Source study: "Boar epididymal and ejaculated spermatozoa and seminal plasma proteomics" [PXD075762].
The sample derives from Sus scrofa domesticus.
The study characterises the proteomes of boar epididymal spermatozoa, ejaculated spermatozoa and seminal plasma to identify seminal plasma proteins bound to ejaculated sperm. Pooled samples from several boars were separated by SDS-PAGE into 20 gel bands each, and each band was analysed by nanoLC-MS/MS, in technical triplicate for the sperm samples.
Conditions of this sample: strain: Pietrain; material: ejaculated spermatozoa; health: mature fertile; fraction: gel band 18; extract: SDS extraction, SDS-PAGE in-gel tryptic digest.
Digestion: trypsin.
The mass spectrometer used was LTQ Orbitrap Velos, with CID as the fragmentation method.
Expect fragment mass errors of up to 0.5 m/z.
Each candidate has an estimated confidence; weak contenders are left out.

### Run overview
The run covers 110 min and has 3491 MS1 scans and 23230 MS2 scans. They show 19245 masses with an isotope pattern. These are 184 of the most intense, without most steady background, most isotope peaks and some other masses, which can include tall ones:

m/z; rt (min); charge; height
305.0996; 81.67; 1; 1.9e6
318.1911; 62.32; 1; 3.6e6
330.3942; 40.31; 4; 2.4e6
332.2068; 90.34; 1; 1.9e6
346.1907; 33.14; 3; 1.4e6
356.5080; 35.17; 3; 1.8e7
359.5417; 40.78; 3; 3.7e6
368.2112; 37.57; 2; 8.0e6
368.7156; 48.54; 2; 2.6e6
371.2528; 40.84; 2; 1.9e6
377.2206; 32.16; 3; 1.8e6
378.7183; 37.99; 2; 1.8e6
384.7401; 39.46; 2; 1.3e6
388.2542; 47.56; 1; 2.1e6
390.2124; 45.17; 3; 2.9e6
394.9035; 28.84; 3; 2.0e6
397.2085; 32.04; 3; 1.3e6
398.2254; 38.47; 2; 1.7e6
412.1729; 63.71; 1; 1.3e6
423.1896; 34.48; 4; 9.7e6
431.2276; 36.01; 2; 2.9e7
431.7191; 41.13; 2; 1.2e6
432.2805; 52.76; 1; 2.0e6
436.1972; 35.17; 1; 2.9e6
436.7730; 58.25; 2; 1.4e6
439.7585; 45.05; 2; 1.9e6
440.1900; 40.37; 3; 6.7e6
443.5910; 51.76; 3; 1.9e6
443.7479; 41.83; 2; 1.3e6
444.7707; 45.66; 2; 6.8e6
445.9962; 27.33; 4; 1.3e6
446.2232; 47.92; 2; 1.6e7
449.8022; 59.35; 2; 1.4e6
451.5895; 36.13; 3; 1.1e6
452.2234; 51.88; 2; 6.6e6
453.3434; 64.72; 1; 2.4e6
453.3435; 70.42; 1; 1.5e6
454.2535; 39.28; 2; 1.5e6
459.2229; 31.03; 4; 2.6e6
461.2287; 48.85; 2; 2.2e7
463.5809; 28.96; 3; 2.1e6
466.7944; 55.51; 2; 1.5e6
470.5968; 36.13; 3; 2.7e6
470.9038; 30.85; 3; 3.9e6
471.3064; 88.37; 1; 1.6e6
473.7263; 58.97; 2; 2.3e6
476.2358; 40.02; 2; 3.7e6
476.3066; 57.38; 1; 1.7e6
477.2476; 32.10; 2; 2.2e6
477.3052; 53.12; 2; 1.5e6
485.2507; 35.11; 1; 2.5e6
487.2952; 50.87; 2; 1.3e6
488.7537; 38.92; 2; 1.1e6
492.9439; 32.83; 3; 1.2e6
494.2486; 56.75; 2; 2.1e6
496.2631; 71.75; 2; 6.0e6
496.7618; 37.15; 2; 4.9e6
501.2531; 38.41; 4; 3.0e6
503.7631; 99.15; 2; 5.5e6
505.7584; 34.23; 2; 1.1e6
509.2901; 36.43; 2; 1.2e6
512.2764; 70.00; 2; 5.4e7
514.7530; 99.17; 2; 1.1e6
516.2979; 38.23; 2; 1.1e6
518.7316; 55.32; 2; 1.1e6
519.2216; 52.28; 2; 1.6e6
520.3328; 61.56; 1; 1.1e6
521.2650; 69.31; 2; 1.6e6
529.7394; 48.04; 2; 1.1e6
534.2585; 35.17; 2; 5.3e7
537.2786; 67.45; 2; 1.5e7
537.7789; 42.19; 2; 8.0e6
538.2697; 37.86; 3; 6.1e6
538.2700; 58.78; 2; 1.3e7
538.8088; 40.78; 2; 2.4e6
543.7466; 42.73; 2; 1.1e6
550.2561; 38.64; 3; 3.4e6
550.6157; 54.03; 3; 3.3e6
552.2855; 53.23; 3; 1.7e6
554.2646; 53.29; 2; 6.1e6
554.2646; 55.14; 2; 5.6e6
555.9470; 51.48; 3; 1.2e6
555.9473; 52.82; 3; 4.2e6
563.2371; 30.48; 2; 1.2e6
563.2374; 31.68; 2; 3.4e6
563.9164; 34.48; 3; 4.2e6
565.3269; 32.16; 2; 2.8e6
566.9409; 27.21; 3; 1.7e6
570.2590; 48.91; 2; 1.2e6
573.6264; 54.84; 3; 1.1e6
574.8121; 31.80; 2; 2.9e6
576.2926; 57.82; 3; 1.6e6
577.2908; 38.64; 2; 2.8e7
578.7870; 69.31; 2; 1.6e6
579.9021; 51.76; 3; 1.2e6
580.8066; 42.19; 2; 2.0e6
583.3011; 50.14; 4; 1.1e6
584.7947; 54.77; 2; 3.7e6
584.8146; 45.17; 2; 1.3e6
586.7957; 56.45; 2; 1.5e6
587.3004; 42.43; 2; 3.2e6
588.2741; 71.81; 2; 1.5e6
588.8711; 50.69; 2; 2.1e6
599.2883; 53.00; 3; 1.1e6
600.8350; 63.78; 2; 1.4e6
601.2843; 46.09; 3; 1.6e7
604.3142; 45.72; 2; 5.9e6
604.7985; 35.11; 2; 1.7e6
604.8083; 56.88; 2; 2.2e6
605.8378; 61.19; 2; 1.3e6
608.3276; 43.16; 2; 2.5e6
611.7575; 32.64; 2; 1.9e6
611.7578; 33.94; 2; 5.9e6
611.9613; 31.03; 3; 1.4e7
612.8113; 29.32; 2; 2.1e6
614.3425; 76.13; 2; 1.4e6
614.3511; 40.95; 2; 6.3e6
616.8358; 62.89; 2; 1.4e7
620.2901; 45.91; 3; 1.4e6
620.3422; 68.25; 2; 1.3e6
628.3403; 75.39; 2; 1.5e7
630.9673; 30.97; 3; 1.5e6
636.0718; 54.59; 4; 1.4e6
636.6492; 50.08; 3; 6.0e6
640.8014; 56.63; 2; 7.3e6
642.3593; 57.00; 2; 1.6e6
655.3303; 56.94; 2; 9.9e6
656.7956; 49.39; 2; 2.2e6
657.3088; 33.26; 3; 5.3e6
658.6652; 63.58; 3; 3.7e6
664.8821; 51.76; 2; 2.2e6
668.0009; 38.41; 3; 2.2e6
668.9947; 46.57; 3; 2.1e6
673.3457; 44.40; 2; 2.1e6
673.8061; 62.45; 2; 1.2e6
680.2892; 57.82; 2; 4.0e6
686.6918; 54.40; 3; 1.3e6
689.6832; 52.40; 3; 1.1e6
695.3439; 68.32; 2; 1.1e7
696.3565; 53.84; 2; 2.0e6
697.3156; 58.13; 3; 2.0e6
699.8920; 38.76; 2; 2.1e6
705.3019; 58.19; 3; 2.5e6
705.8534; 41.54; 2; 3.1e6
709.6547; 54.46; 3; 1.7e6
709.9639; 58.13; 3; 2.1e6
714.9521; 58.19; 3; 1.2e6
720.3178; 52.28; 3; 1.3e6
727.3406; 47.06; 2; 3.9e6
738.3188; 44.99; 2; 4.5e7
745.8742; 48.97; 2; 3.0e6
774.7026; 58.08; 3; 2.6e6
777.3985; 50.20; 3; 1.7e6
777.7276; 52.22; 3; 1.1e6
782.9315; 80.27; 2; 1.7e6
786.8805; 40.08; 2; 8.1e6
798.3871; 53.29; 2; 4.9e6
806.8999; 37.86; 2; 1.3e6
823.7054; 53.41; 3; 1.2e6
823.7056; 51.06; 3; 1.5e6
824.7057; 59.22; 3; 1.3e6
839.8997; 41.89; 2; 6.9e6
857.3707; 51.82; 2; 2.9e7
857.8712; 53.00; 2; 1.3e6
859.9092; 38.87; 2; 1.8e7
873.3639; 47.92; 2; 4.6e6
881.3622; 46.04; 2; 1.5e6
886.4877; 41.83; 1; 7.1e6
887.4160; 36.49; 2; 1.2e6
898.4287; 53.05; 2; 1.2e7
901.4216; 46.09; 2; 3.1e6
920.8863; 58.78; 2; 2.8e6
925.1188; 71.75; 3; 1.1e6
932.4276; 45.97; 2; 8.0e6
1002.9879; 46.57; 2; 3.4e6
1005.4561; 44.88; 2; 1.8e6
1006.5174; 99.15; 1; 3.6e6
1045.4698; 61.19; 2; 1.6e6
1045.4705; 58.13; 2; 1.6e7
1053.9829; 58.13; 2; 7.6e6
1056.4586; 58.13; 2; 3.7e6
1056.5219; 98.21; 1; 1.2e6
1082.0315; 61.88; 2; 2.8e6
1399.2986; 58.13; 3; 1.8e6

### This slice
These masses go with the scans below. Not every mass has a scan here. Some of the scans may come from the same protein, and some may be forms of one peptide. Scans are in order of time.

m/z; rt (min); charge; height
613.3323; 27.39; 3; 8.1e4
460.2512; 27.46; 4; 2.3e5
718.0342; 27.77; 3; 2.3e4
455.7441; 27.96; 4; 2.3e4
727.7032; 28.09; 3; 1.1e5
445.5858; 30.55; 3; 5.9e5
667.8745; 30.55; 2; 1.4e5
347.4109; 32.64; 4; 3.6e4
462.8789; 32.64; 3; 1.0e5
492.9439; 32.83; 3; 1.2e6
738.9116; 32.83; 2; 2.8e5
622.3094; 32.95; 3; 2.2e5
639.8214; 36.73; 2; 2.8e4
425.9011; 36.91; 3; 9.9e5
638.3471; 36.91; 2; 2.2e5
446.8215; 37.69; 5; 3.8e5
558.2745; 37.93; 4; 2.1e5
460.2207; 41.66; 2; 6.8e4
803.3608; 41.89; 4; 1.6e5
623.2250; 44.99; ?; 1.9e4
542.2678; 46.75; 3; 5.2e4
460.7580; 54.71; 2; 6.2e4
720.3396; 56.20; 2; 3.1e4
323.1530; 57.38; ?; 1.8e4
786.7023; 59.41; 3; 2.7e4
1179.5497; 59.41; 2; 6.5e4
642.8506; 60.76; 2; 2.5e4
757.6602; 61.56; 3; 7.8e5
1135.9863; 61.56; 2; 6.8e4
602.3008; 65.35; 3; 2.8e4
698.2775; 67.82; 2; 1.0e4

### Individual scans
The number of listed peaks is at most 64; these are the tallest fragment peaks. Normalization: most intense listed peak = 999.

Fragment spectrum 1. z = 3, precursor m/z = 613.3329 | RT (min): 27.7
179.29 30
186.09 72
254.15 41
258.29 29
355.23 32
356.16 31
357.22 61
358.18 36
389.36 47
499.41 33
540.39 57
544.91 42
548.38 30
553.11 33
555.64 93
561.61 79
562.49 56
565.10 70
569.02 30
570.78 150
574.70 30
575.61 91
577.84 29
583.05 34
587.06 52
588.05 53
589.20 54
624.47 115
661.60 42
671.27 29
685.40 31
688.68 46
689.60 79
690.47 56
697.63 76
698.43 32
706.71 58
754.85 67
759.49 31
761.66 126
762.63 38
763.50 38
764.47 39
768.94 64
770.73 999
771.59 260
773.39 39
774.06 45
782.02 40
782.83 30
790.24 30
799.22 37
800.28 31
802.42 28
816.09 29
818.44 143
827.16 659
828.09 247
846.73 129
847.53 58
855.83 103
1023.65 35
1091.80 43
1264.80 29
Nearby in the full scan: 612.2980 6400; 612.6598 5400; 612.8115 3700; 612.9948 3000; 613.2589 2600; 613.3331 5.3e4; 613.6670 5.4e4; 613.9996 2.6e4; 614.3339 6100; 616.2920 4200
Fragment ions:
y(15)-H2O++: 761.66
y(15)++: 770.73
y(16)-H2O++ or y(16)-NH3++: 818.44
y(16)++: 827.16
y(8) or b(17)++: 846.73
b(9): 855.83
Top hit: ANLGSTLTPHHPPALPSK
Posterior probability: 0.99
Source protein: Msx2-interacting protein (SPEN, A0A0B8RT50)

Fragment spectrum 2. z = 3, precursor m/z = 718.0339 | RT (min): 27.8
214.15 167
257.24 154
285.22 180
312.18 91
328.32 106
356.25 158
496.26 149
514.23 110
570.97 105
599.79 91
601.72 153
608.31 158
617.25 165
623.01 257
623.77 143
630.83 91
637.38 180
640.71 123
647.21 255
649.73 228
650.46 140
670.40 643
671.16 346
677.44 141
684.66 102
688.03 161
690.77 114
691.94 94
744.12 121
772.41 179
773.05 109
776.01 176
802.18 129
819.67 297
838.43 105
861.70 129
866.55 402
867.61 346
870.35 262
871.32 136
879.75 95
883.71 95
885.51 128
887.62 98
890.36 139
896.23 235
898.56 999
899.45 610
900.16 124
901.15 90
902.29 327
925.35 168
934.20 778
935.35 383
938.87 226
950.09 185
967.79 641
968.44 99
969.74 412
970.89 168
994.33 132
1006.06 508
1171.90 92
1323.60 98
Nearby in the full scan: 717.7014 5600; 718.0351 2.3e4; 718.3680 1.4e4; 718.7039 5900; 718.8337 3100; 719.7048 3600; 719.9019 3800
Fragment ions:
b(3): 214.15
b(4): 285.22
b(5): 356.25
b(7)-H2O: 496.26
b(7): 514.23
y(5): 608.31
y(19)+++: 670.40
b(16)++: 772.41
y(13)++: 776.01
y(14)++: 819.67
y(15)++: 870.35
y(16)++: 898.56
y(17)++: 934.20
b(19)++: 967.79
y(18)++: 969.74
y(11): 1323.60
Top hit: AAAAAGTSVKPIFSRDM[+15.9949]NEAK selected as M+1
Posterior probability: 0.98
Source protein: a variant or close relative of NADH dehydrogenase [ubiquinone] 1 alpha subcomplex subunit 6 (A0A8D1W6V0)

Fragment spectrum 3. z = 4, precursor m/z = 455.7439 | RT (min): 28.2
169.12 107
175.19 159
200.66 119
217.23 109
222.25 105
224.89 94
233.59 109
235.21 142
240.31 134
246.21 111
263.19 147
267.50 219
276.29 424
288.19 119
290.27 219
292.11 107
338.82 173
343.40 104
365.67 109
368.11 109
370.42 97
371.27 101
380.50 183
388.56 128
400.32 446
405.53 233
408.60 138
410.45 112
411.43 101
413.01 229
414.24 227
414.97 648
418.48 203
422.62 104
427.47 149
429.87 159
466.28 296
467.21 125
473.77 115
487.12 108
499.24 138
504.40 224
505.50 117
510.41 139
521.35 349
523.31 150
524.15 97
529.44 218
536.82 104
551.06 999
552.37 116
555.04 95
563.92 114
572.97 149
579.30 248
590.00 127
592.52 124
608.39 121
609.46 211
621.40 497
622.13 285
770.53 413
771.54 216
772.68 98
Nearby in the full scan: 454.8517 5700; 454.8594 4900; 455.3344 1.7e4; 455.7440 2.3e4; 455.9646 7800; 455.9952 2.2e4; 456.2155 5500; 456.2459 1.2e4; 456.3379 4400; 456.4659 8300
Fragment ions:
y(1): 175.19
y(2): 246.21
b(5)++: 290.27
b(6)++: 338.82
y(4): 400.32
y(12)+++: 414.97
b(4): 466.28
b(4) isotope: 467.21
y(10)++: 523.31
y(5): 529.44
y(11)++: 572.97
b(5): 579.30
y(12)++: 621.40
y(8): 770.53
y(8) isotope: 771.54
Top hit: DGHRIPVFKPSGEGPAR
Posterior probability: 0.99
Source protein: Cytochrome c oxidase assembly factor 1 homolog (A0A8D1LYQ6)

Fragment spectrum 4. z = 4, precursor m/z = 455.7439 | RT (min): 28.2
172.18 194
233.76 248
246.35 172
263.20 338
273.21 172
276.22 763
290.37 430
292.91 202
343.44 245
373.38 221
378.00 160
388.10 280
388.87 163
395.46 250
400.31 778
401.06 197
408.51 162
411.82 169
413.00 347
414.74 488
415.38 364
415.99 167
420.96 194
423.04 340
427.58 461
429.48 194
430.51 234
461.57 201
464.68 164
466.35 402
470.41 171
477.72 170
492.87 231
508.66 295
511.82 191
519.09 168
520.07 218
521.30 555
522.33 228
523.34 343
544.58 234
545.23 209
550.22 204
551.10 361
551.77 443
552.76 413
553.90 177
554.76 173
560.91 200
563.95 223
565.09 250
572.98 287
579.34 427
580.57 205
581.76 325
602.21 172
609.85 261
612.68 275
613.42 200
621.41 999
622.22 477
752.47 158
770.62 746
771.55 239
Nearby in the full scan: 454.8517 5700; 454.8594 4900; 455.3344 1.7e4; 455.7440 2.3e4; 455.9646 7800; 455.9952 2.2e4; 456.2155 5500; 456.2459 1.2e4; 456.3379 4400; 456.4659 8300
Same precursor as scan 3 and at about the same time. The peaks in common include scan 3's b(5)++, y(2), y(4), y(8), y(10)++, y(11)++, y(12)++ and y(12)+++.
Fragment ions:
b(4)++: 233.76
y(2): 246.35
b(5)++: 290.37
y(3): 343.44
y(4): 400.31
y(12)+++: 414.74
b(4): 466.35
y(10)++: 523.34
y(11)++: 572.98
b(5): 579.34
y(12)++: 621.41
y(8): 770.62
y(8) isotope: 771.55
Top hit: DGHRIPVFKPSGEGPAR
Posterior probability: 0.99
Source protein: Cytochrome c oxidase assembly factor 1 homolog (A0A8D1LYQ6)

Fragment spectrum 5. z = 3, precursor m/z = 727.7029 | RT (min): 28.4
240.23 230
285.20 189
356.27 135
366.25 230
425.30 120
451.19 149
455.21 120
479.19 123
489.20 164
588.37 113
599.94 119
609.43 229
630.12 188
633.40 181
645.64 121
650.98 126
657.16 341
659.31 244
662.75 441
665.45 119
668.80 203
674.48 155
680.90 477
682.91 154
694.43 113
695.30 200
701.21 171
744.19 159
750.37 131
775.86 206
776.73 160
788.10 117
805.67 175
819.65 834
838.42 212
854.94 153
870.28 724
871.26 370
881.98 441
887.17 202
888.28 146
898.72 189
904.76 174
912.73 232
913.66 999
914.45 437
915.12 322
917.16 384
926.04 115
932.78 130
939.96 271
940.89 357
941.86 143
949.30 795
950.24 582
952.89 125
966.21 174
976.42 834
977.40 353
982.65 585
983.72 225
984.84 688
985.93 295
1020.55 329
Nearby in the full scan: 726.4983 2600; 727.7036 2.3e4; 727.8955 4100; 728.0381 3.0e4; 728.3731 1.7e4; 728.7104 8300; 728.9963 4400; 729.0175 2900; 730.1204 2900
Fragment ions:
b(4): 285.20
b(5): 356.27
b(6)-H2O: 425.30
y(11)++: 662.75
y(13)++: 775.86
y(14)++: 819.65
y(15)++: 870.28
y(16)++: 913.66
y(17)++: 949.30
b(19)++: 982.65
y(18)++: 984.84
Top hit: AAAAASTSVKPIFSRDM[+15.9949]NEAK
Posterior probability: 0.35
Source protein: NADH dehydrogenase [ubiquinone] 1 alpha subcomplex subunit 6 (A0A8D1W6V0), if the peptide is right

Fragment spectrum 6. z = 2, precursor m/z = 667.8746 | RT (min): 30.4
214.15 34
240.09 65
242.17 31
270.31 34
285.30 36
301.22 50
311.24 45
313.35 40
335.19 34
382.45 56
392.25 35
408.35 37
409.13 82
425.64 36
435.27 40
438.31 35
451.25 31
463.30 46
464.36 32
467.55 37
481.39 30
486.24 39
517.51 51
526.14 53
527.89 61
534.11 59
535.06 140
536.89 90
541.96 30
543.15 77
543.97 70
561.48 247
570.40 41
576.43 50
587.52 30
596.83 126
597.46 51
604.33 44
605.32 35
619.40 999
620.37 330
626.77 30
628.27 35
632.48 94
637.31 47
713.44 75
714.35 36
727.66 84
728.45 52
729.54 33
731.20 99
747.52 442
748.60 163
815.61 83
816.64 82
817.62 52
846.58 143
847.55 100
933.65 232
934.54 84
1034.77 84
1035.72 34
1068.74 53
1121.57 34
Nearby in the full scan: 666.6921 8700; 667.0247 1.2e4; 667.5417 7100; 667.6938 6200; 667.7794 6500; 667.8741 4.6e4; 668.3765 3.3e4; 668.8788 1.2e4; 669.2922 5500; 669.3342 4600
Fragment ions:
b(3): 214.15
b(4): 301.22
y(3)-NH3: 392.25
y(3): 409.13
y(10)++: 561.48
b(7)-H2O: 570.40
y(11)++: 596.83
y(5): 619.40
y(5) isotope: 620.37
y(12)++: 632.48
y(6): 747.52
y(6) isotope: 748.60
y(7): 846.58
y(7) isotope: 847.55
y(8): 933.65
y(8) isotope: 934.54
y(9): 1034.77
y(9) isotope: 1035.72
Top hit: AAASTSVKPIFSR
Posterior probability: 0.99
Source protein: NADH dehydrogenase [ubiquinone] 1 alpha subcomplex subunit 6 (A0A8D1W6V0)

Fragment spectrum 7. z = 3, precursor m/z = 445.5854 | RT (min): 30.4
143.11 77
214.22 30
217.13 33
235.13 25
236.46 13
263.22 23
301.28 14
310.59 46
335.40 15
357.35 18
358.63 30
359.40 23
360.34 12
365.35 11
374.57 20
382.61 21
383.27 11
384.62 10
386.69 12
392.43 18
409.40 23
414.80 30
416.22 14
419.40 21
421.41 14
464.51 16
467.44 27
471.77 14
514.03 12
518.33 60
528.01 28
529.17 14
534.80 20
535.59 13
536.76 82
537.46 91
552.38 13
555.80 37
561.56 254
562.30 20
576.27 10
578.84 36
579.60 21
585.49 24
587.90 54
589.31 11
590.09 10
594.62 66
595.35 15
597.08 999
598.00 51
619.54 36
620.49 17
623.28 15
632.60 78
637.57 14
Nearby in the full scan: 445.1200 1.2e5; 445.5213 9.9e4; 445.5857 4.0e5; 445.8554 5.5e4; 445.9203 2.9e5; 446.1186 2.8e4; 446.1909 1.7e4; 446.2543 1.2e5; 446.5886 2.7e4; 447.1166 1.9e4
Same neutral mass as scan 6, in a different charge state and at about the same time. Shared peaks include scan 6's b(3), y(3), y(5), y(10)++, y(11)++ and y(12)++.
Fragment ions:
b(2): 143.11
b(3): 214.22
y(3): 409.40
y(8)++: 467.44
b(11)++: 537.46
y(10)++: 561.56
y(11)++: 597.08
y(5): 619.54
y(5) isotope: 620.49
y(12)++: 632.60
Top hit: AAASTSVKPIFSR
Posterior probability: 0.99
Source protein: NADH dehydrogenase [ubiquinone] 1 alpha subcomplex subunit 6 (A0A8D1W6V0)

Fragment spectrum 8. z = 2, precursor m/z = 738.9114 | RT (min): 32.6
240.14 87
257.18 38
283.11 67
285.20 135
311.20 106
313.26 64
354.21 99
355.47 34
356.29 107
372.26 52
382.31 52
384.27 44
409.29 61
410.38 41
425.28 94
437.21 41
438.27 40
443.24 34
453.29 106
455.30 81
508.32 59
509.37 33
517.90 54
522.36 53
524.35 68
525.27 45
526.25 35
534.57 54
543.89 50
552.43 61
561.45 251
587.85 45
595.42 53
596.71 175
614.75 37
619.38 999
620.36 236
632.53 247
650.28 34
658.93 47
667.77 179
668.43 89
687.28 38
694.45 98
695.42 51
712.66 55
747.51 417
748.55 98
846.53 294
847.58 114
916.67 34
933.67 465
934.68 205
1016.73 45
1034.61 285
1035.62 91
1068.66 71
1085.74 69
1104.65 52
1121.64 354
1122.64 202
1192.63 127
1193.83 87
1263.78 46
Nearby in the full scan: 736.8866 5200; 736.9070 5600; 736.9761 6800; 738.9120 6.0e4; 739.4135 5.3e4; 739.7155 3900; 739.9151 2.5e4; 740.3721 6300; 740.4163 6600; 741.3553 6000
Compared with scan 6, the neutral mass is about 142.07 Da heavier. Recurring here: scan 6's y(5), y(6), y(7), y(8), y(9), y(10)++, y(11)++ and y(12)++. Moved by the same mass: scan 6's b(3) to 356.29 (b(5) here), b(4) to 443.24 (b(6) here).
Fragment ions:
a(4): 257.18
b(4): 285.20
b(5): 356.29
y(3): 409.29
b(6)-H2O: 425.28
b(6): 443.24
y(9)++: 517.90
y(4): 522.36
y(10)++: 561.45
y(11)++: 596.71
y(5): 619.38
y(5) isotope: 620.36
y(12)++: 632.53
y(13)++: 667.77
y(14)-H2O++: 694.45
y(6): 747.51
y(6) isotope: 748.55
y(7): 846.53
y(7) isotope: 847.58
y(8): 933.67
y(8) isotope: 934.68
y(9)-H2O: 1016.73
y(9): 1034.61
y(9) isotope: 1035.62
b(12): 1068.66
y(10)-NH3: 1104.65
y(10): 1121.64
y(10) isotope: 1122.64
y(11): 1192.63
y(12): 1263.78
Top hit: AAAAASTSVKPIFSR
Posterior probability: 0.99
Source protein: NADH dehydrogenase [ubiquinone] 1 alpha subcomplex subunit 6 (A0A8D1W6V0)

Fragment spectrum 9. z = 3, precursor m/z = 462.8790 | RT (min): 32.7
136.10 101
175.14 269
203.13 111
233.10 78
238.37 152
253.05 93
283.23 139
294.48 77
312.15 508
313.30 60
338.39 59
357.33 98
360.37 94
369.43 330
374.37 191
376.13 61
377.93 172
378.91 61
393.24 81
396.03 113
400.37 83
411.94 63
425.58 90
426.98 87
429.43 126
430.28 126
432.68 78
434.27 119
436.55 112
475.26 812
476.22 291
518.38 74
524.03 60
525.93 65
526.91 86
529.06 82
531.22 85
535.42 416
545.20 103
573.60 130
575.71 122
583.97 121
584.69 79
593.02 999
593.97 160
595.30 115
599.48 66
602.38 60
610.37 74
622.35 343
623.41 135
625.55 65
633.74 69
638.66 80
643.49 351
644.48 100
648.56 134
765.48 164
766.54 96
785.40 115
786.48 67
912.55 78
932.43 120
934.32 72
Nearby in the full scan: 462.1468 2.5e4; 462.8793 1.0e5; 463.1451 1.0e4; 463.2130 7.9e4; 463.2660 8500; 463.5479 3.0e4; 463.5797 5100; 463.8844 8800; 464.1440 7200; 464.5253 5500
Fragment ions:
imm Y: 136.10
y(1): 175.14
b(2): 203.13
y(3)++: 238.37
y(2): 312.15
b(6)-H2O++: 374.37
y(5)++: 393.24
y(9)+++: 429.43
y(3): 475.26
y(3) isotope: 476.22
y(7)++: 535.42
y(8)-H2O++: 583.97
y(8)++: 593.02
b(5): 602.38
y(4): 622.35
y(4) isotope: 623.41
y(9)++: 643.49
b(6): 765.48
b(6) isotope: 766.54
y(5): 785.40
y(5) isotope: 786.48
b(7): 912.55
y(6): 932.43
Top hit: TTDHFYFYHR
Posterior probability: 0.99
Source protein: Uncharacterized protein (A0A8D1DL90)

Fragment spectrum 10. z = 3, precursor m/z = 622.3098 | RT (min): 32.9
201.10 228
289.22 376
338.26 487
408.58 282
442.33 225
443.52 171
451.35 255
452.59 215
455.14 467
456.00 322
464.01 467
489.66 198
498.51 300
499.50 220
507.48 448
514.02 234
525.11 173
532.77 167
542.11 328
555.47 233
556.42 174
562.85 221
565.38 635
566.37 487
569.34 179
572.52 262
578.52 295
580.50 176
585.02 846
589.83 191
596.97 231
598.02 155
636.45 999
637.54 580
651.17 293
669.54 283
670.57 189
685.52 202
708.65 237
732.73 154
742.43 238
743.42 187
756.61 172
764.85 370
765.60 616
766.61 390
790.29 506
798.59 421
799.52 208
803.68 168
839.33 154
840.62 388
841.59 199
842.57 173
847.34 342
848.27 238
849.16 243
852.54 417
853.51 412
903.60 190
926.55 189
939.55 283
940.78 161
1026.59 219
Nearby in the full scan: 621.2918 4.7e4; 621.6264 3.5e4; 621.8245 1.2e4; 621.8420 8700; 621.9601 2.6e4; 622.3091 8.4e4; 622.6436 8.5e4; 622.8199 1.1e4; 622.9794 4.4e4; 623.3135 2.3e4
Fragment ions:
y(2): 338.26
b(4): 442.33
y(3): 451.35
b(8)++: 464.01
b(9)-H2O++: 498.51
b(9)++: 507.48
b(5): 555.47
y(4): 565.38
y(5): 636.45
b(12)++: 651.17
b(6): 669.54
b(14)++: 764.85
y(6): 765.60
y(6) isotope: 766.61
y(13)++: 790.29
b(7): 798.59
b(7) isotope: 799.52
y(7): 852.54
b(8): 926.55
y(8): 939.55
Top hit: AVDRLNEQSSEANLYR
Posterior probability: 0.99
Source protein: Protegrin-2 (NPG2, P32195) (or a close relative)

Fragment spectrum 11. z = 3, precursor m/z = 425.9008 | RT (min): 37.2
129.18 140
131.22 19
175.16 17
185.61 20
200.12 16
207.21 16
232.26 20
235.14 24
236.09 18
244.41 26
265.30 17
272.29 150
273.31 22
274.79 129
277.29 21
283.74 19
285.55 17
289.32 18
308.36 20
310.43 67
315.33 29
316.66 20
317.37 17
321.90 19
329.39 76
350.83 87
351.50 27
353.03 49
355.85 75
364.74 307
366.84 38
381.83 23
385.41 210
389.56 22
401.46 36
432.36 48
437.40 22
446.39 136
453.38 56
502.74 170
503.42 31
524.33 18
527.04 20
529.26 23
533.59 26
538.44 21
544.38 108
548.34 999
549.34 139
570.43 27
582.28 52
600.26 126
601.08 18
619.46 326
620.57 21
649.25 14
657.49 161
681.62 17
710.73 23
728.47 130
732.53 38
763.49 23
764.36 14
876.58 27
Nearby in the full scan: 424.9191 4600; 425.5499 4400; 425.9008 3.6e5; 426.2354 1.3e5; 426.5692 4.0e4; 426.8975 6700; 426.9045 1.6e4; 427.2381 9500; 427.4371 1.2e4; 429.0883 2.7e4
Fragment ions:
y(2): 272.29
y(4)++: 274.79
y(5)++: 310.43
b(6)++: 329.39
b(7)++: 364.74
y(6)++: 366.84
y(3): 385.41
b(8)++: 446.39
b(9)++: 502.74
b(5): 544.38
y(4): 548.34
y(4) isotope: 549.34
y(5): 619.46
y(5) isotope: 620.57
b(6): 657.49
b(7): 728.47
y(6): 732.53
Top hit: KTGPC[+57.0215]LAYLPR
Posterior probability: 0.99
Source protein: BPTI/Kunitz inhibitor domain-containing protein (A0A8D0XGH9)

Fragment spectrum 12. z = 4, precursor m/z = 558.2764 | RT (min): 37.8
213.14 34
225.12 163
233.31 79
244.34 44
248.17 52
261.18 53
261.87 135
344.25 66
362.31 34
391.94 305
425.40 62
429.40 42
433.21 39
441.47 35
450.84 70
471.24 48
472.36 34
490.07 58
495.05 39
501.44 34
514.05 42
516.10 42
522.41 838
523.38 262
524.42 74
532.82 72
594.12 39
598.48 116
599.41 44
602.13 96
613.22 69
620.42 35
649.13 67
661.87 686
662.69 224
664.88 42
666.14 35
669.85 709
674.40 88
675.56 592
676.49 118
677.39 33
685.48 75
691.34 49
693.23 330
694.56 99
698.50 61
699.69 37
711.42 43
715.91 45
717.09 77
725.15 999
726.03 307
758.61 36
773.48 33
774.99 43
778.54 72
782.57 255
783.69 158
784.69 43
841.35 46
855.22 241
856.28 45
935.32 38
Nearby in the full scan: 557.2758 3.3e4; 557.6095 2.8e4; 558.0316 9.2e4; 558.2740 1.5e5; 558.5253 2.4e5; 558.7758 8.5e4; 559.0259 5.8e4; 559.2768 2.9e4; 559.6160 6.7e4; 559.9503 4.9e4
Fragment ions:
b(2): 225.12
y(4)++: 261.87
b(3)-H2O: 344.25
b(3): 362.31
y(6)++: 391.94
y(3): 425.40
b(4): 433.21
y(4): 522.41
y(4) isotope: 523.38
b(10)++: 602.13
b(11)++: 675.56
y(5): 685.48
b(6): 691.34
b(12)++: 725.15
b(13)++: 773.48
y(6): 782.57
y(6) isotope: 783.69
b(14)++: 855.22
Top hit: SHHAEEERPEFVPYPHLR
Posterior probability: 0.99
Source protein: Cytochrome c oxidase subunit (COX6A1, A0A4X1T7E7)

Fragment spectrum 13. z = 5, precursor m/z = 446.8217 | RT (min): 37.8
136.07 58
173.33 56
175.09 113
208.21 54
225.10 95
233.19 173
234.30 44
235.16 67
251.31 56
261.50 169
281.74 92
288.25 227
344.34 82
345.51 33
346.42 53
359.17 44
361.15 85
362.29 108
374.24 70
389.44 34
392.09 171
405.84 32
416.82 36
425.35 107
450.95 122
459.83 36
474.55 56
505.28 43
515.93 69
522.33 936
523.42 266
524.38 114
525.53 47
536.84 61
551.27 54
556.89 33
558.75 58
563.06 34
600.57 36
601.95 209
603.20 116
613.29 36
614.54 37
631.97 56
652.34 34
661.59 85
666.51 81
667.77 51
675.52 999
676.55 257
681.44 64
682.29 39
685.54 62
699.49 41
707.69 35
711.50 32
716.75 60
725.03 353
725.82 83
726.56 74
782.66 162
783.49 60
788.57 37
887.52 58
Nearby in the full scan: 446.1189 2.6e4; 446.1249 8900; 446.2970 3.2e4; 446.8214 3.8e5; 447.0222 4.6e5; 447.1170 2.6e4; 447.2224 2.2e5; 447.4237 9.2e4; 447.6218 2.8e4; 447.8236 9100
Same neutral mass as scan 12, in a different charge state and at about the same time. Shared peaks include that scan's b(2), b(3), b(10)++, b(11)++, b(12)++, y(3), y(4) and y(5).
Fragment ions:
imm Y: 136.07
y(1): 175.09
b(2): 225.10
b(5)++: 281.74
y(2): 288.25
b(3): 362.29
y(3): 425.35
b(11)+++: 450.95
y(4)-NH3: 505.28
y(4): 522.33
y(4) isotope: 523.42
b(10)++: 601.95
b(11)-H2O++: 666.51
b(11)++: 675.52
y(5): 685.54
b(12)++: 725.03
Top hit: SHHAEEERPEFVPYPHLR
Posterior probability: 0.99
Source protein: Cytochrome c oxidase subunit (COX6A1, A0A4X1T7E7)

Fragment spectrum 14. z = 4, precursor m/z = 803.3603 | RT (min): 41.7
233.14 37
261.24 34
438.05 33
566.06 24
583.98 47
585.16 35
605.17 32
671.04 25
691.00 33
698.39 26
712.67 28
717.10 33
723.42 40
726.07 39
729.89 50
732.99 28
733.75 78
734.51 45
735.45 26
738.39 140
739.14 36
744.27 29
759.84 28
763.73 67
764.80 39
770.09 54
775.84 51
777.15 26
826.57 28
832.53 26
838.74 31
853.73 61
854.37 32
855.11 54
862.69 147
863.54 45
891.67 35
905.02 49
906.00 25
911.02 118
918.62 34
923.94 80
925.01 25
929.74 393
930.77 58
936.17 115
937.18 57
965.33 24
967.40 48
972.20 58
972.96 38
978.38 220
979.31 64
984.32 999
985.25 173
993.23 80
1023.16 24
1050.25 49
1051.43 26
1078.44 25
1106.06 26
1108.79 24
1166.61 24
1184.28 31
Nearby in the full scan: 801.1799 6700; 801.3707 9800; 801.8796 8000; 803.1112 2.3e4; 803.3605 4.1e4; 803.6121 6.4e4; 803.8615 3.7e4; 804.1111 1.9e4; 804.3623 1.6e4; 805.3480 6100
Fragment ions:
a(2): 233.14
b(2): 261.24
b(6): 698.39
y(18)+++: 738.39
y(14)++: 862.69
y(24)+++: 929.74
y(15)++: 936.17
Top hit: FIYGGC[+57.0215]QGNNNNFQSENVC[+57.0215]KDIC[+57.0215]SQKK selected as M+1
Posterior probability: 0.60
Other candidates: FIYGGC[+57.0215]QGNNNN[+0.9840]FQSENVC[+57.0215]KDIC[+57.0215]SQKK - 0.05; FIYGGC[+57.0215]QGNNN[+0.9840]NFQSENVC[+57.0215]KDIC[+57.0215]SQKK - 0.05; FIYGGC[+57.0215]QGNN[+0.9840]NNFQSENVC[+57.0215]KDIC[+57.0215]SQKK - 0.05
Source protein: BPTI/Kunitz inhibitor domain-containing protein (A0A8D0XGH9), if the peptide is right

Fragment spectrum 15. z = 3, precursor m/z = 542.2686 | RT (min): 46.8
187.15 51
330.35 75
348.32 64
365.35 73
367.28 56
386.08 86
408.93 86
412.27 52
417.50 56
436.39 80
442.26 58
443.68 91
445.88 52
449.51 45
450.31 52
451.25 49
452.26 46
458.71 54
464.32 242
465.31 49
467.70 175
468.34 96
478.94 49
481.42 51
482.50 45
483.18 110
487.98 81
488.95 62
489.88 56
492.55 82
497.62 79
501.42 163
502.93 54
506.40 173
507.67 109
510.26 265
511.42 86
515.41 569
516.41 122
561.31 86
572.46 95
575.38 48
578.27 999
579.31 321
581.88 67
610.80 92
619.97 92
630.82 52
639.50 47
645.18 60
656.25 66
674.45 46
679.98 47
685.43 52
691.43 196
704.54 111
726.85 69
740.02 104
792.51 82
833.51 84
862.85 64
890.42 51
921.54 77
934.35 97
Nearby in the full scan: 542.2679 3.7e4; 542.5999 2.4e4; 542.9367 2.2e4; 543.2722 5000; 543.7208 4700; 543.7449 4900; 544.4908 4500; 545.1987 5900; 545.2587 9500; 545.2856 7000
Fragment ions:
y(2): 365.35
y(3): 464.32
y(3) isotope: 465.31
b(8)++: 467.70
b(9)-H2O++: 515.41
y(4)-NH3: 561.31
b(10)-H2O++: 572.46
b(5): 575.38
y(4): 578.27
y(4) isotope: 579.31
b(11)++: 630.82
y(5)-NH3: 674.45
y(5): 691.43
b(6): 704.54
b(12)++: 740.02
y(6): 792.51
b(7): 833.51
y(7): 921.54
b(8): 934.35
Top hit: GKM[+15.9949]ELEETINVW[+31.9898]K
Posterior probability: 0.90
Source protein: NADH dehydrogenase [ubiquinone] 1 alpha subcomplex subunit 6 (A0A8D1W6V0)

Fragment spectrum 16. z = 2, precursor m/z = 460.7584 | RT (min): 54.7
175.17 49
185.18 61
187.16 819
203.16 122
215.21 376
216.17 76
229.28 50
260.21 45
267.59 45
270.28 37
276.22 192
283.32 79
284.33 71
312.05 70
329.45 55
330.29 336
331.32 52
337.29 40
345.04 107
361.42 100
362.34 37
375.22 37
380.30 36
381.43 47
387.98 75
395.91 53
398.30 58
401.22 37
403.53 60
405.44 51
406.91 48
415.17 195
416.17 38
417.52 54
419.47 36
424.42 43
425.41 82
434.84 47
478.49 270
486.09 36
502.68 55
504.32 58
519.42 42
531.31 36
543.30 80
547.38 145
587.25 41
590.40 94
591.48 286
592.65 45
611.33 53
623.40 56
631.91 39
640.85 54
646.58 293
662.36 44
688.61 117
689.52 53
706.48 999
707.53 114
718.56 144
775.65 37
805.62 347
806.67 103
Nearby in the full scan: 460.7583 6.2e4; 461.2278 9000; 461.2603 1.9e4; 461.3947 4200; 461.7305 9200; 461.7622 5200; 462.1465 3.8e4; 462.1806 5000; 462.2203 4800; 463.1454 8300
Fragment ions:
y(2)-H2O: 185.18
a(2): 187.16
y(2): 203.16
b(2): 215.21
b(3): 330.29
y(3): 331.32
y(6)-H2O++: 345.04
b(4)-H2O: 425.41
y(4): 478.49
b(5): 590.40
y(5): 591.48
y(5) isotope: 592.65
y(6): 706.48
y(6) isotope: 707.53
b(6): 718.56
b(7): 805.62
b(7) isotope: 806.67
Top hit: TLDIFKSP
Posterior probability: 0.99
Source protein: Uncharacterized protein (A0A8D1DL90)

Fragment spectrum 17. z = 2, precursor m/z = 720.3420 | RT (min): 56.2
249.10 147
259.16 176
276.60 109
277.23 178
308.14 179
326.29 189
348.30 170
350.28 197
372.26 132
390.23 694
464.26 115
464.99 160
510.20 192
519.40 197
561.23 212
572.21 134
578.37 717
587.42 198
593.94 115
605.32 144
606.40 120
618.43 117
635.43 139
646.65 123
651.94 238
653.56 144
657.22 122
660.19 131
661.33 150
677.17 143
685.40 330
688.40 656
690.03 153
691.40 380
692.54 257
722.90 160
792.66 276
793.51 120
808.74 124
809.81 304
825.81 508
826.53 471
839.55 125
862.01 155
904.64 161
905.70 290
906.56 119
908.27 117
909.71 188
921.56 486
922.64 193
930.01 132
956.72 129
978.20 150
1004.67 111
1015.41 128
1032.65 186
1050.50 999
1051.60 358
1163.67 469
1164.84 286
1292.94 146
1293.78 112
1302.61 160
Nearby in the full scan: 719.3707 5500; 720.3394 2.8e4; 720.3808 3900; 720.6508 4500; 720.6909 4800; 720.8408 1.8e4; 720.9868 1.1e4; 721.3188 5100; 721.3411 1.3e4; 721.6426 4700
Relative to scan 15, this peptide measures about 185.11 Da lighter. The peaks in common include scan 15's y(3), y(4), y(5) and y(7). Moved by the same mass: scan 15's b(5) to 390.23 (b(3) here), b(6) to 519.40 (b(4) here).
Fragment ions:
a(2): 249.10
b(2)-H2O: 259.16
b(2): 277.23
b(3)-H2O: 372.26
b(3): 390.23
y(3): 464.26
b(4): 519.40
y(4): 578.37
y(5): 691.40
y(7): 921.56
y(7) isotope: 922.64
y(8): 1050.50
y(8) isotope: 1051.60
y(9): 1163.67
y(9) isotope: 1164.84
Top hit: M[+15.9949]ELEETINVW[+31.9898]K
Posterior probability: 0.90
Source protein: NADH dehydrogenase [ubiquinone] 1 alpha subcomplex subunit 6 (A0A8D1W6V0)

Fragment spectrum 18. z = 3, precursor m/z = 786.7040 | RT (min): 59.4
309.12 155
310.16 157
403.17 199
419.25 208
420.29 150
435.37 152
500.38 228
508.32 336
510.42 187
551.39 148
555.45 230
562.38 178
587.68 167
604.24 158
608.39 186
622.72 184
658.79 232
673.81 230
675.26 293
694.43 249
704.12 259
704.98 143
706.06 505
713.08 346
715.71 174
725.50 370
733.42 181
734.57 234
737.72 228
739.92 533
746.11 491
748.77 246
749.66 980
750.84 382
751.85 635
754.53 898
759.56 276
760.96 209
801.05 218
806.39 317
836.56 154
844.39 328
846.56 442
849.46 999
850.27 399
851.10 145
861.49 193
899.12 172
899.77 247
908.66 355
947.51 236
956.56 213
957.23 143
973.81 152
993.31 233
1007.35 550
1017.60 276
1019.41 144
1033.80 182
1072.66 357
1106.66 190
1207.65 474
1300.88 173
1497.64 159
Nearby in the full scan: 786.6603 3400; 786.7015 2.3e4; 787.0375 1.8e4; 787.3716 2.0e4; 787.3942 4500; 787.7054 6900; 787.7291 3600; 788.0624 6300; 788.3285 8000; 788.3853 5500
Fragment ions:
a(4): 419.25
b(5): 562.38
y(12)++: 706.06
b(13)-H2O++: 713.08
y(13)++: 749.66
y(14)++: 806.39
y(15)++: 849.46
b(8): 861.49
y(16)++: 899.12
y(17)-H2O++: 947.51
y(17)++: 956.56
y(18)++: 1007.35
y(13): 1497.64
Top hit: [+42.0106]-STDTDVSLSSYDEDQGSKLIR
Posterior probability: 0.99
Source protein: HIG1 hypoxia inducible domain family member 1A (HIGD1A, A0A8D0W5D7)

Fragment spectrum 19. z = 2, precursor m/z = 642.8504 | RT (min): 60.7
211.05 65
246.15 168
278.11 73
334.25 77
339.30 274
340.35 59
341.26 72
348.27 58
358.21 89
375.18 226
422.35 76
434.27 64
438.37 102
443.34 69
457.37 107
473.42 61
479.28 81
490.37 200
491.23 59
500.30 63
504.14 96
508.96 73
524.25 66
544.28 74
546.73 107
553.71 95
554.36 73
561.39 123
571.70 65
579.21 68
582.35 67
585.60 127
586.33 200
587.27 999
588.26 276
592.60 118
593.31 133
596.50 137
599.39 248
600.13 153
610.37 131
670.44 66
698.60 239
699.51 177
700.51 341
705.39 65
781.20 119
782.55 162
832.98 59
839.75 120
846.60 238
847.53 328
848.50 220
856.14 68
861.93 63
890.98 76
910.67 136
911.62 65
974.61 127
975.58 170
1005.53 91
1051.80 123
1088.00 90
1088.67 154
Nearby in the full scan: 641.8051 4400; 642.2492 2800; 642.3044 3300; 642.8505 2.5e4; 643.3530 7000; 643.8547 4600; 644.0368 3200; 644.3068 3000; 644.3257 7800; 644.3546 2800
Fragment ions:
y(2): 246.15
y(3)-NH3: 358.21
y(3): 375.18
b(4): 438.37
y(4)-NH3: 473.42
y(4): 490.37
y(4) isotope: 491.23
b(5): 585.60
y(5): 587.27
y(5) isotope: 588.26
y(10)++: 593.31
a(6): 670.44
b(6): 698.60
y(6): 700.51
y(7): 847.53
y(7) isotope: 848.50
b(8): 910.67
b(8) isotope: 911.62
y(8): 975.58
y(9): 1088.67
Top hit: VPLQFLPN[+0.9840]EAR
Posterior probability: 0.99
Source protein: NADH dehydrogenase [ubiquinone] 1 subunit C2 (NDUFC2, A0A4X1UCN9)

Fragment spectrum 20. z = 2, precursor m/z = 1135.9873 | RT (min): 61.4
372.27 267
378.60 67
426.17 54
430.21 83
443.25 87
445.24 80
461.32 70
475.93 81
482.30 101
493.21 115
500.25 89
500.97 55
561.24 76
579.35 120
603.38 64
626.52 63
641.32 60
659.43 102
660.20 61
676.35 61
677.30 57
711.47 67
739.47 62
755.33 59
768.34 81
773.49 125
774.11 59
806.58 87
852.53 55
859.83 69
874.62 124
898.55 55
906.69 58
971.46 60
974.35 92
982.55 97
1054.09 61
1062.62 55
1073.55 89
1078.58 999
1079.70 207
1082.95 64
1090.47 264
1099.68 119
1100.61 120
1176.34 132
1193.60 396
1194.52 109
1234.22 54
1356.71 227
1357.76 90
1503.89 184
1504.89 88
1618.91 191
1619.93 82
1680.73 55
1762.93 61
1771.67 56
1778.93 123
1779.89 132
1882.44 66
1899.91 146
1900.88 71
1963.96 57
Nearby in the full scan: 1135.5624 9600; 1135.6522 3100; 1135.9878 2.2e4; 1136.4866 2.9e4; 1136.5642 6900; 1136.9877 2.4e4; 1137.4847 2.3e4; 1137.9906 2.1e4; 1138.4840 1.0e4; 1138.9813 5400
Fragment ions:
y(3): 372.27
y(4)-H2O: 482.30
b(4): 493.21
y(4): 500.25
b(6): 768.34
y(6): 773.49
y(7): 874.62
b(7)-NH3: 898.55
y(16)++: 982.55
y(17)++: 1062.62
y(9): 1078.58
y(9) isotope: 1079.70
b(9)-NH3: 1176.34
y(10): 1193.60
y(10) isotope: 1194.52
y(11): 1356.71
y(11) isotope: 1357.76
y(12): 1503.89
y(12) isotope: 1504.89
y(13): 1618.91
y(13) isotope: 1619.93
b(14): 1771.67
y(14): 1778.93
y(14) isotope: 1779.89
b(15): 1899.91
b(15) isotope: 1900.88
y(16): 1963.96
Top hit: FC[+57.0215]NAC[+57.0215]DFYDGFTC[+57.0215]LKPQK
Posterior probability: 0.99
Source protein: Uncharacterized protein (A0A8D1DL90)

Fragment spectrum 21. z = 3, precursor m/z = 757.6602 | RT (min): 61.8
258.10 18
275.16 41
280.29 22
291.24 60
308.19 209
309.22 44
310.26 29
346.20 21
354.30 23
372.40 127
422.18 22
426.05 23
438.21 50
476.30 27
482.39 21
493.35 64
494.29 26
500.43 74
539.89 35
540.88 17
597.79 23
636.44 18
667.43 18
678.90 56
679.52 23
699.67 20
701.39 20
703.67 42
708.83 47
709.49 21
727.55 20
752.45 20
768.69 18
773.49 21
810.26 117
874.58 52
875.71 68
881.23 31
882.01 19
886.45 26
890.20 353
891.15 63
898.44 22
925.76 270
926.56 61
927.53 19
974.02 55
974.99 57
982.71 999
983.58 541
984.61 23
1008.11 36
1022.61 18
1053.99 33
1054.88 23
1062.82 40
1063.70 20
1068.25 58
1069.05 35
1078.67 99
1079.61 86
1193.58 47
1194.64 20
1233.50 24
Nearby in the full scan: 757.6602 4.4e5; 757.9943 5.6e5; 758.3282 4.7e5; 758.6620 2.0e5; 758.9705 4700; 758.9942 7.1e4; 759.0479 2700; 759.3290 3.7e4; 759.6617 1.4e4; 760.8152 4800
Same neutral mass as scan 20, in a different charge state and at about the same time. The peaks in common include that scan's b(4), y(3), y(4), y(6), y(7), y(9) and y(16)++.
Fragment ions:
y(2): 275.16
a(2): 280.29
b(2): 308.19
y(3): 372.40
b(3): 422.18
b(4)-NH3: 476.30
y(4)-H2O: 482.39
b(4): 493.35
b(4) isotope: 494.29
y(4): 500.43
y(11)++: 678.90
y(12)++: 752.45
y(6): 773.49
y(13)++: 810.26
y(7): 874.58
b(14)++: 886.45
y(14)++: 890.20
b(7)-NH3: 898.44
y(15)++: 925.76
y(16)++: 982.71
y(9): 1078.67
y(9) isotope: 1079.61
Top hit: FC[+57.0215]NAC[+57.0215]DFYDGFTC[+57.0215]LKPQK
Posterior probability: 0.99
Source protein: Uncharacterized protein (A0A8D1DL90)

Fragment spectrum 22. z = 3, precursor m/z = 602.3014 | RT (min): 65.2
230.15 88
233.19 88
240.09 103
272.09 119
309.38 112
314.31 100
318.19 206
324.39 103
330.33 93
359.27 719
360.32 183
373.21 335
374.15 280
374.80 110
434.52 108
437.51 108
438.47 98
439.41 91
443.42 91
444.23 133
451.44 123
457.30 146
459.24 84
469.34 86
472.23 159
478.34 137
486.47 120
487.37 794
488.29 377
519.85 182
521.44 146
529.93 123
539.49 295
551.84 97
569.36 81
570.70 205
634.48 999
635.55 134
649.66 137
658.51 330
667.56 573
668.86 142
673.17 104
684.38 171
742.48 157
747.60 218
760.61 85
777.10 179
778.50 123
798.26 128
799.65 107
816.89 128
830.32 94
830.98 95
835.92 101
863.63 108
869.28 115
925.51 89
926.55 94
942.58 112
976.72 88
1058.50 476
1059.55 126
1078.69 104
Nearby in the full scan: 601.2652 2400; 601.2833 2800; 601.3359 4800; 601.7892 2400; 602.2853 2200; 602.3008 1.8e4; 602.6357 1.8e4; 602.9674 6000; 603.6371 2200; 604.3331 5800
Fragment ions:
a(2): 230.15
b(2)-H2O: 240.09
y(2): 272.09
y(3): 359.27
y(3) isotope: 360.32
b(3): 373.21
a(4): 444.23
y(4)-H2O: 469.34
b(4): 472.23
y(4): 487.37
b(9)++ or y(9)-H2O++: 529.93
y(5): 634.48
y(5) isotope: 635.55
y(11)-H2O++: 658.51
y(11)++: 667.56
y(6): 747.60
b(7): 830.32
b(8)-H2O: 925.51
b(9): 1058.50
b(9) isotope: 1059.55
Top hit: C[+39.9949]NDVEKTLDIFKSPR
Posterior probability: 0.85
Source protein: Uncharacterized protein (A0A8D1DL90)

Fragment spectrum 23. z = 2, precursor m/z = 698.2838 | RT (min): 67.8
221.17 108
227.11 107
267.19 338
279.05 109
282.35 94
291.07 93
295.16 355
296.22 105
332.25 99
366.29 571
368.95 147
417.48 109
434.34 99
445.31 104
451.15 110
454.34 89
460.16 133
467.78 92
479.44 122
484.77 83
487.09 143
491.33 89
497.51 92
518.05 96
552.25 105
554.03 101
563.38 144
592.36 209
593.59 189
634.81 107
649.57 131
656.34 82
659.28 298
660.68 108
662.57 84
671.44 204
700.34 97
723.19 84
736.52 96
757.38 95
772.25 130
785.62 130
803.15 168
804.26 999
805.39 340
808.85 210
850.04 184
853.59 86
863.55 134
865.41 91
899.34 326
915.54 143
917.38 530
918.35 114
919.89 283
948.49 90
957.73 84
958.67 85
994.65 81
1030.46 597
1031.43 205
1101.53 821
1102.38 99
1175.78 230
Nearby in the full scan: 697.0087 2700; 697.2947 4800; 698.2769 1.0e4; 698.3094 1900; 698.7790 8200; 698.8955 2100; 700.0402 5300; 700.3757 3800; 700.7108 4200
Fragment ions: no ion series assigned
Top hit: no confident match

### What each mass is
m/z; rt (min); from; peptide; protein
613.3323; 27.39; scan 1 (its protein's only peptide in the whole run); ANLGSTLTPHHPPALPSK; SPEN (rests on one peptide)
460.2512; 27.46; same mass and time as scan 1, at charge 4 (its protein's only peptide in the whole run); ANLGSTLTPHHPPALPSK; SPEN (rests on one peptide)
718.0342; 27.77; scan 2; AAAAAGTSVKPIFSRDM[+15.9949]NEAK selected as M+1; a variant or close relative of NADH dehydrogenase [ubiquinone] 1 alpha subcomplex subunit 6 (A0A8D1W6V0)
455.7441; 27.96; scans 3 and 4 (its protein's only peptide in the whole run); DGHRIPVFKPSGEGPAR; Cytochrome c oxidase assembly factor 1 homolog (A0A8D1LYQ6) (rests on one peptide)
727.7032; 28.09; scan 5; AAAAASTSVKPIFSRDM[+15.9949]NEAK (only a guess); NADH dehydrogenase [ubiquinone] 1 alpha subcomplex subunit 6 (A0A8D1W6V0), if the peptide is right
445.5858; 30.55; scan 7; AAASTSVKPIFSR; NADH dehydrogenase [ubiquinone] 1 alpha subcomplex subunit 6 (A0A8D1W6V0)
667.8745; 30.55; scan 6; AAASTSVKPIFSR; NADH dehydrogenase [ubiquinone] 1 alpha subcomplex subunit 6 (A0A8D1W6V0)
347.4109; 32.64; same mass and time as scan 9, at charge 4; TTDHFYFYHR; Uncharacterized protein (A0A8D1DL90)
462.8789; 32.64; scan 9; TTDHFYFYHR; Uncharacterized protein (A0A8D1DL90)
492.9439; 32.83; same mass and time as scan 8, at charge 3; AAAAASTSVKPIFSR; NADH dehydrogenase [ubiquinone] 1 alpha subcomplex subunit 6 (A0A8D1W6V0)
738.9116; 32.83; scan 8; AAAAASTSVKPIFSR; NADH dehydrogenase [ubiquinone] 1 alpha subcomplex subunit 6 (A0A8D1W6V0)
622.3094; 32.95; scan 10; AVDRLNEQSSEANLYR; NPG2 (or a close relative)
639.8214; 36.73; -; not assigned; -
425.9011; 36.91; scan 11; KTGPC[+57.0215]LAYLPR; BPTI/Kunitz inhibitor domain-containing protein (A0A8D0XGH9)
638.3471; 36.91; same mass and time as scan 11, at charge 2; KTGPC[+57.0215]LAYLPR; BPTI/Kunitz inhibitor domain-containing protein (A0A8D0XGH9)
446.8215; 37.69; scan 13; SHHAEEERPEFVPYPHLR; COX6A1
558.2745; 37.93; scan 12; SHHAEEERPEFVPYPHLR; COX6A1
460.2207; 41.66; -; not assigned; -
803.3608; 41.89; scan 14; FIYGGC[+57.0215]QGNNNNFQSENVC[+57.0215]KDIC[+57.0215]SQKK selected as M+1 (uncertain); BPTI/Kunitz inhibitor domain-containing protein (A0A8D0XGH9), if the peptide is right
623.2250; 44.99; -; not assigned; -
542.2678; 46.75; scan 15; GKM[+15.9949]ELEETINVW[+31.9898]K; NADH dehydrogenase [ubiquinone] 1 alpha subcomplex subunit 6 (A0A8D1W6V0)
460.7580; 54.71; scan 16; TLDIFKSP; Uncharacterized protein (A0A8D1DL90)
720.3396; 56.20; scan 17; M[+15.9949]ELEETINVW[+31.9898]K; NADH dehydrogenase [ubiquinone] 1 alpha subcomplex subunit 6 (A0A8D1W6V0)
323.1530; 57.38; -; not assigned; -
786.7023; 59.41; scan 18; [+42.0106]-STDTDVSLSSYDEDQGSKLIR; HIGD1A
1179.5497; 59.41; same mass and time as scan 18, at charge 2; [+42.0106]-STDTDVSLSSYDEDQGSKLIR; HIGD1A
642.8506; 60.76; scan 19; VPLQFLPN[+0.9840]EAR; NDUFC2
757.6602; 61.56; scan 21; FC[+57.0215]NAC[+57.0215]DFYDGFTC[+57.0215]LKPQK; Uncharacterized protein (A0A8D1DL90)
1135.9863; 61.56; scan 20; FC[+57.0215]NAC[+57.0215]DFYDGFTC[+57.0215]LKPQK; Uncharacterized protein (A0A8D1DL90)
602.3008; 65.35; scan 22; C[+39.9949]NDVEKTLDIFKSPR; Uncharacterized protein (A0A8D1DL90)
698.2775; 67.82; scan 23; not assigned; -

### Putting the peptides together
- Scans 2, 6, 7, 8, 15 and 17: 5 peptides of NADH dehydrogenase [ubiquinone] 1 alpha subcomplex subunit 6 (A0A8D1W6V0) or of its close relatives. Scan 5 may belong here too.
- Scans 9, 16, 20, 21 and 22: 4 peptides of Uncharacterized protein (A0A8D1DL90). These scans cover residues 175-192, 206-215 and 255-269 of its 269 residues.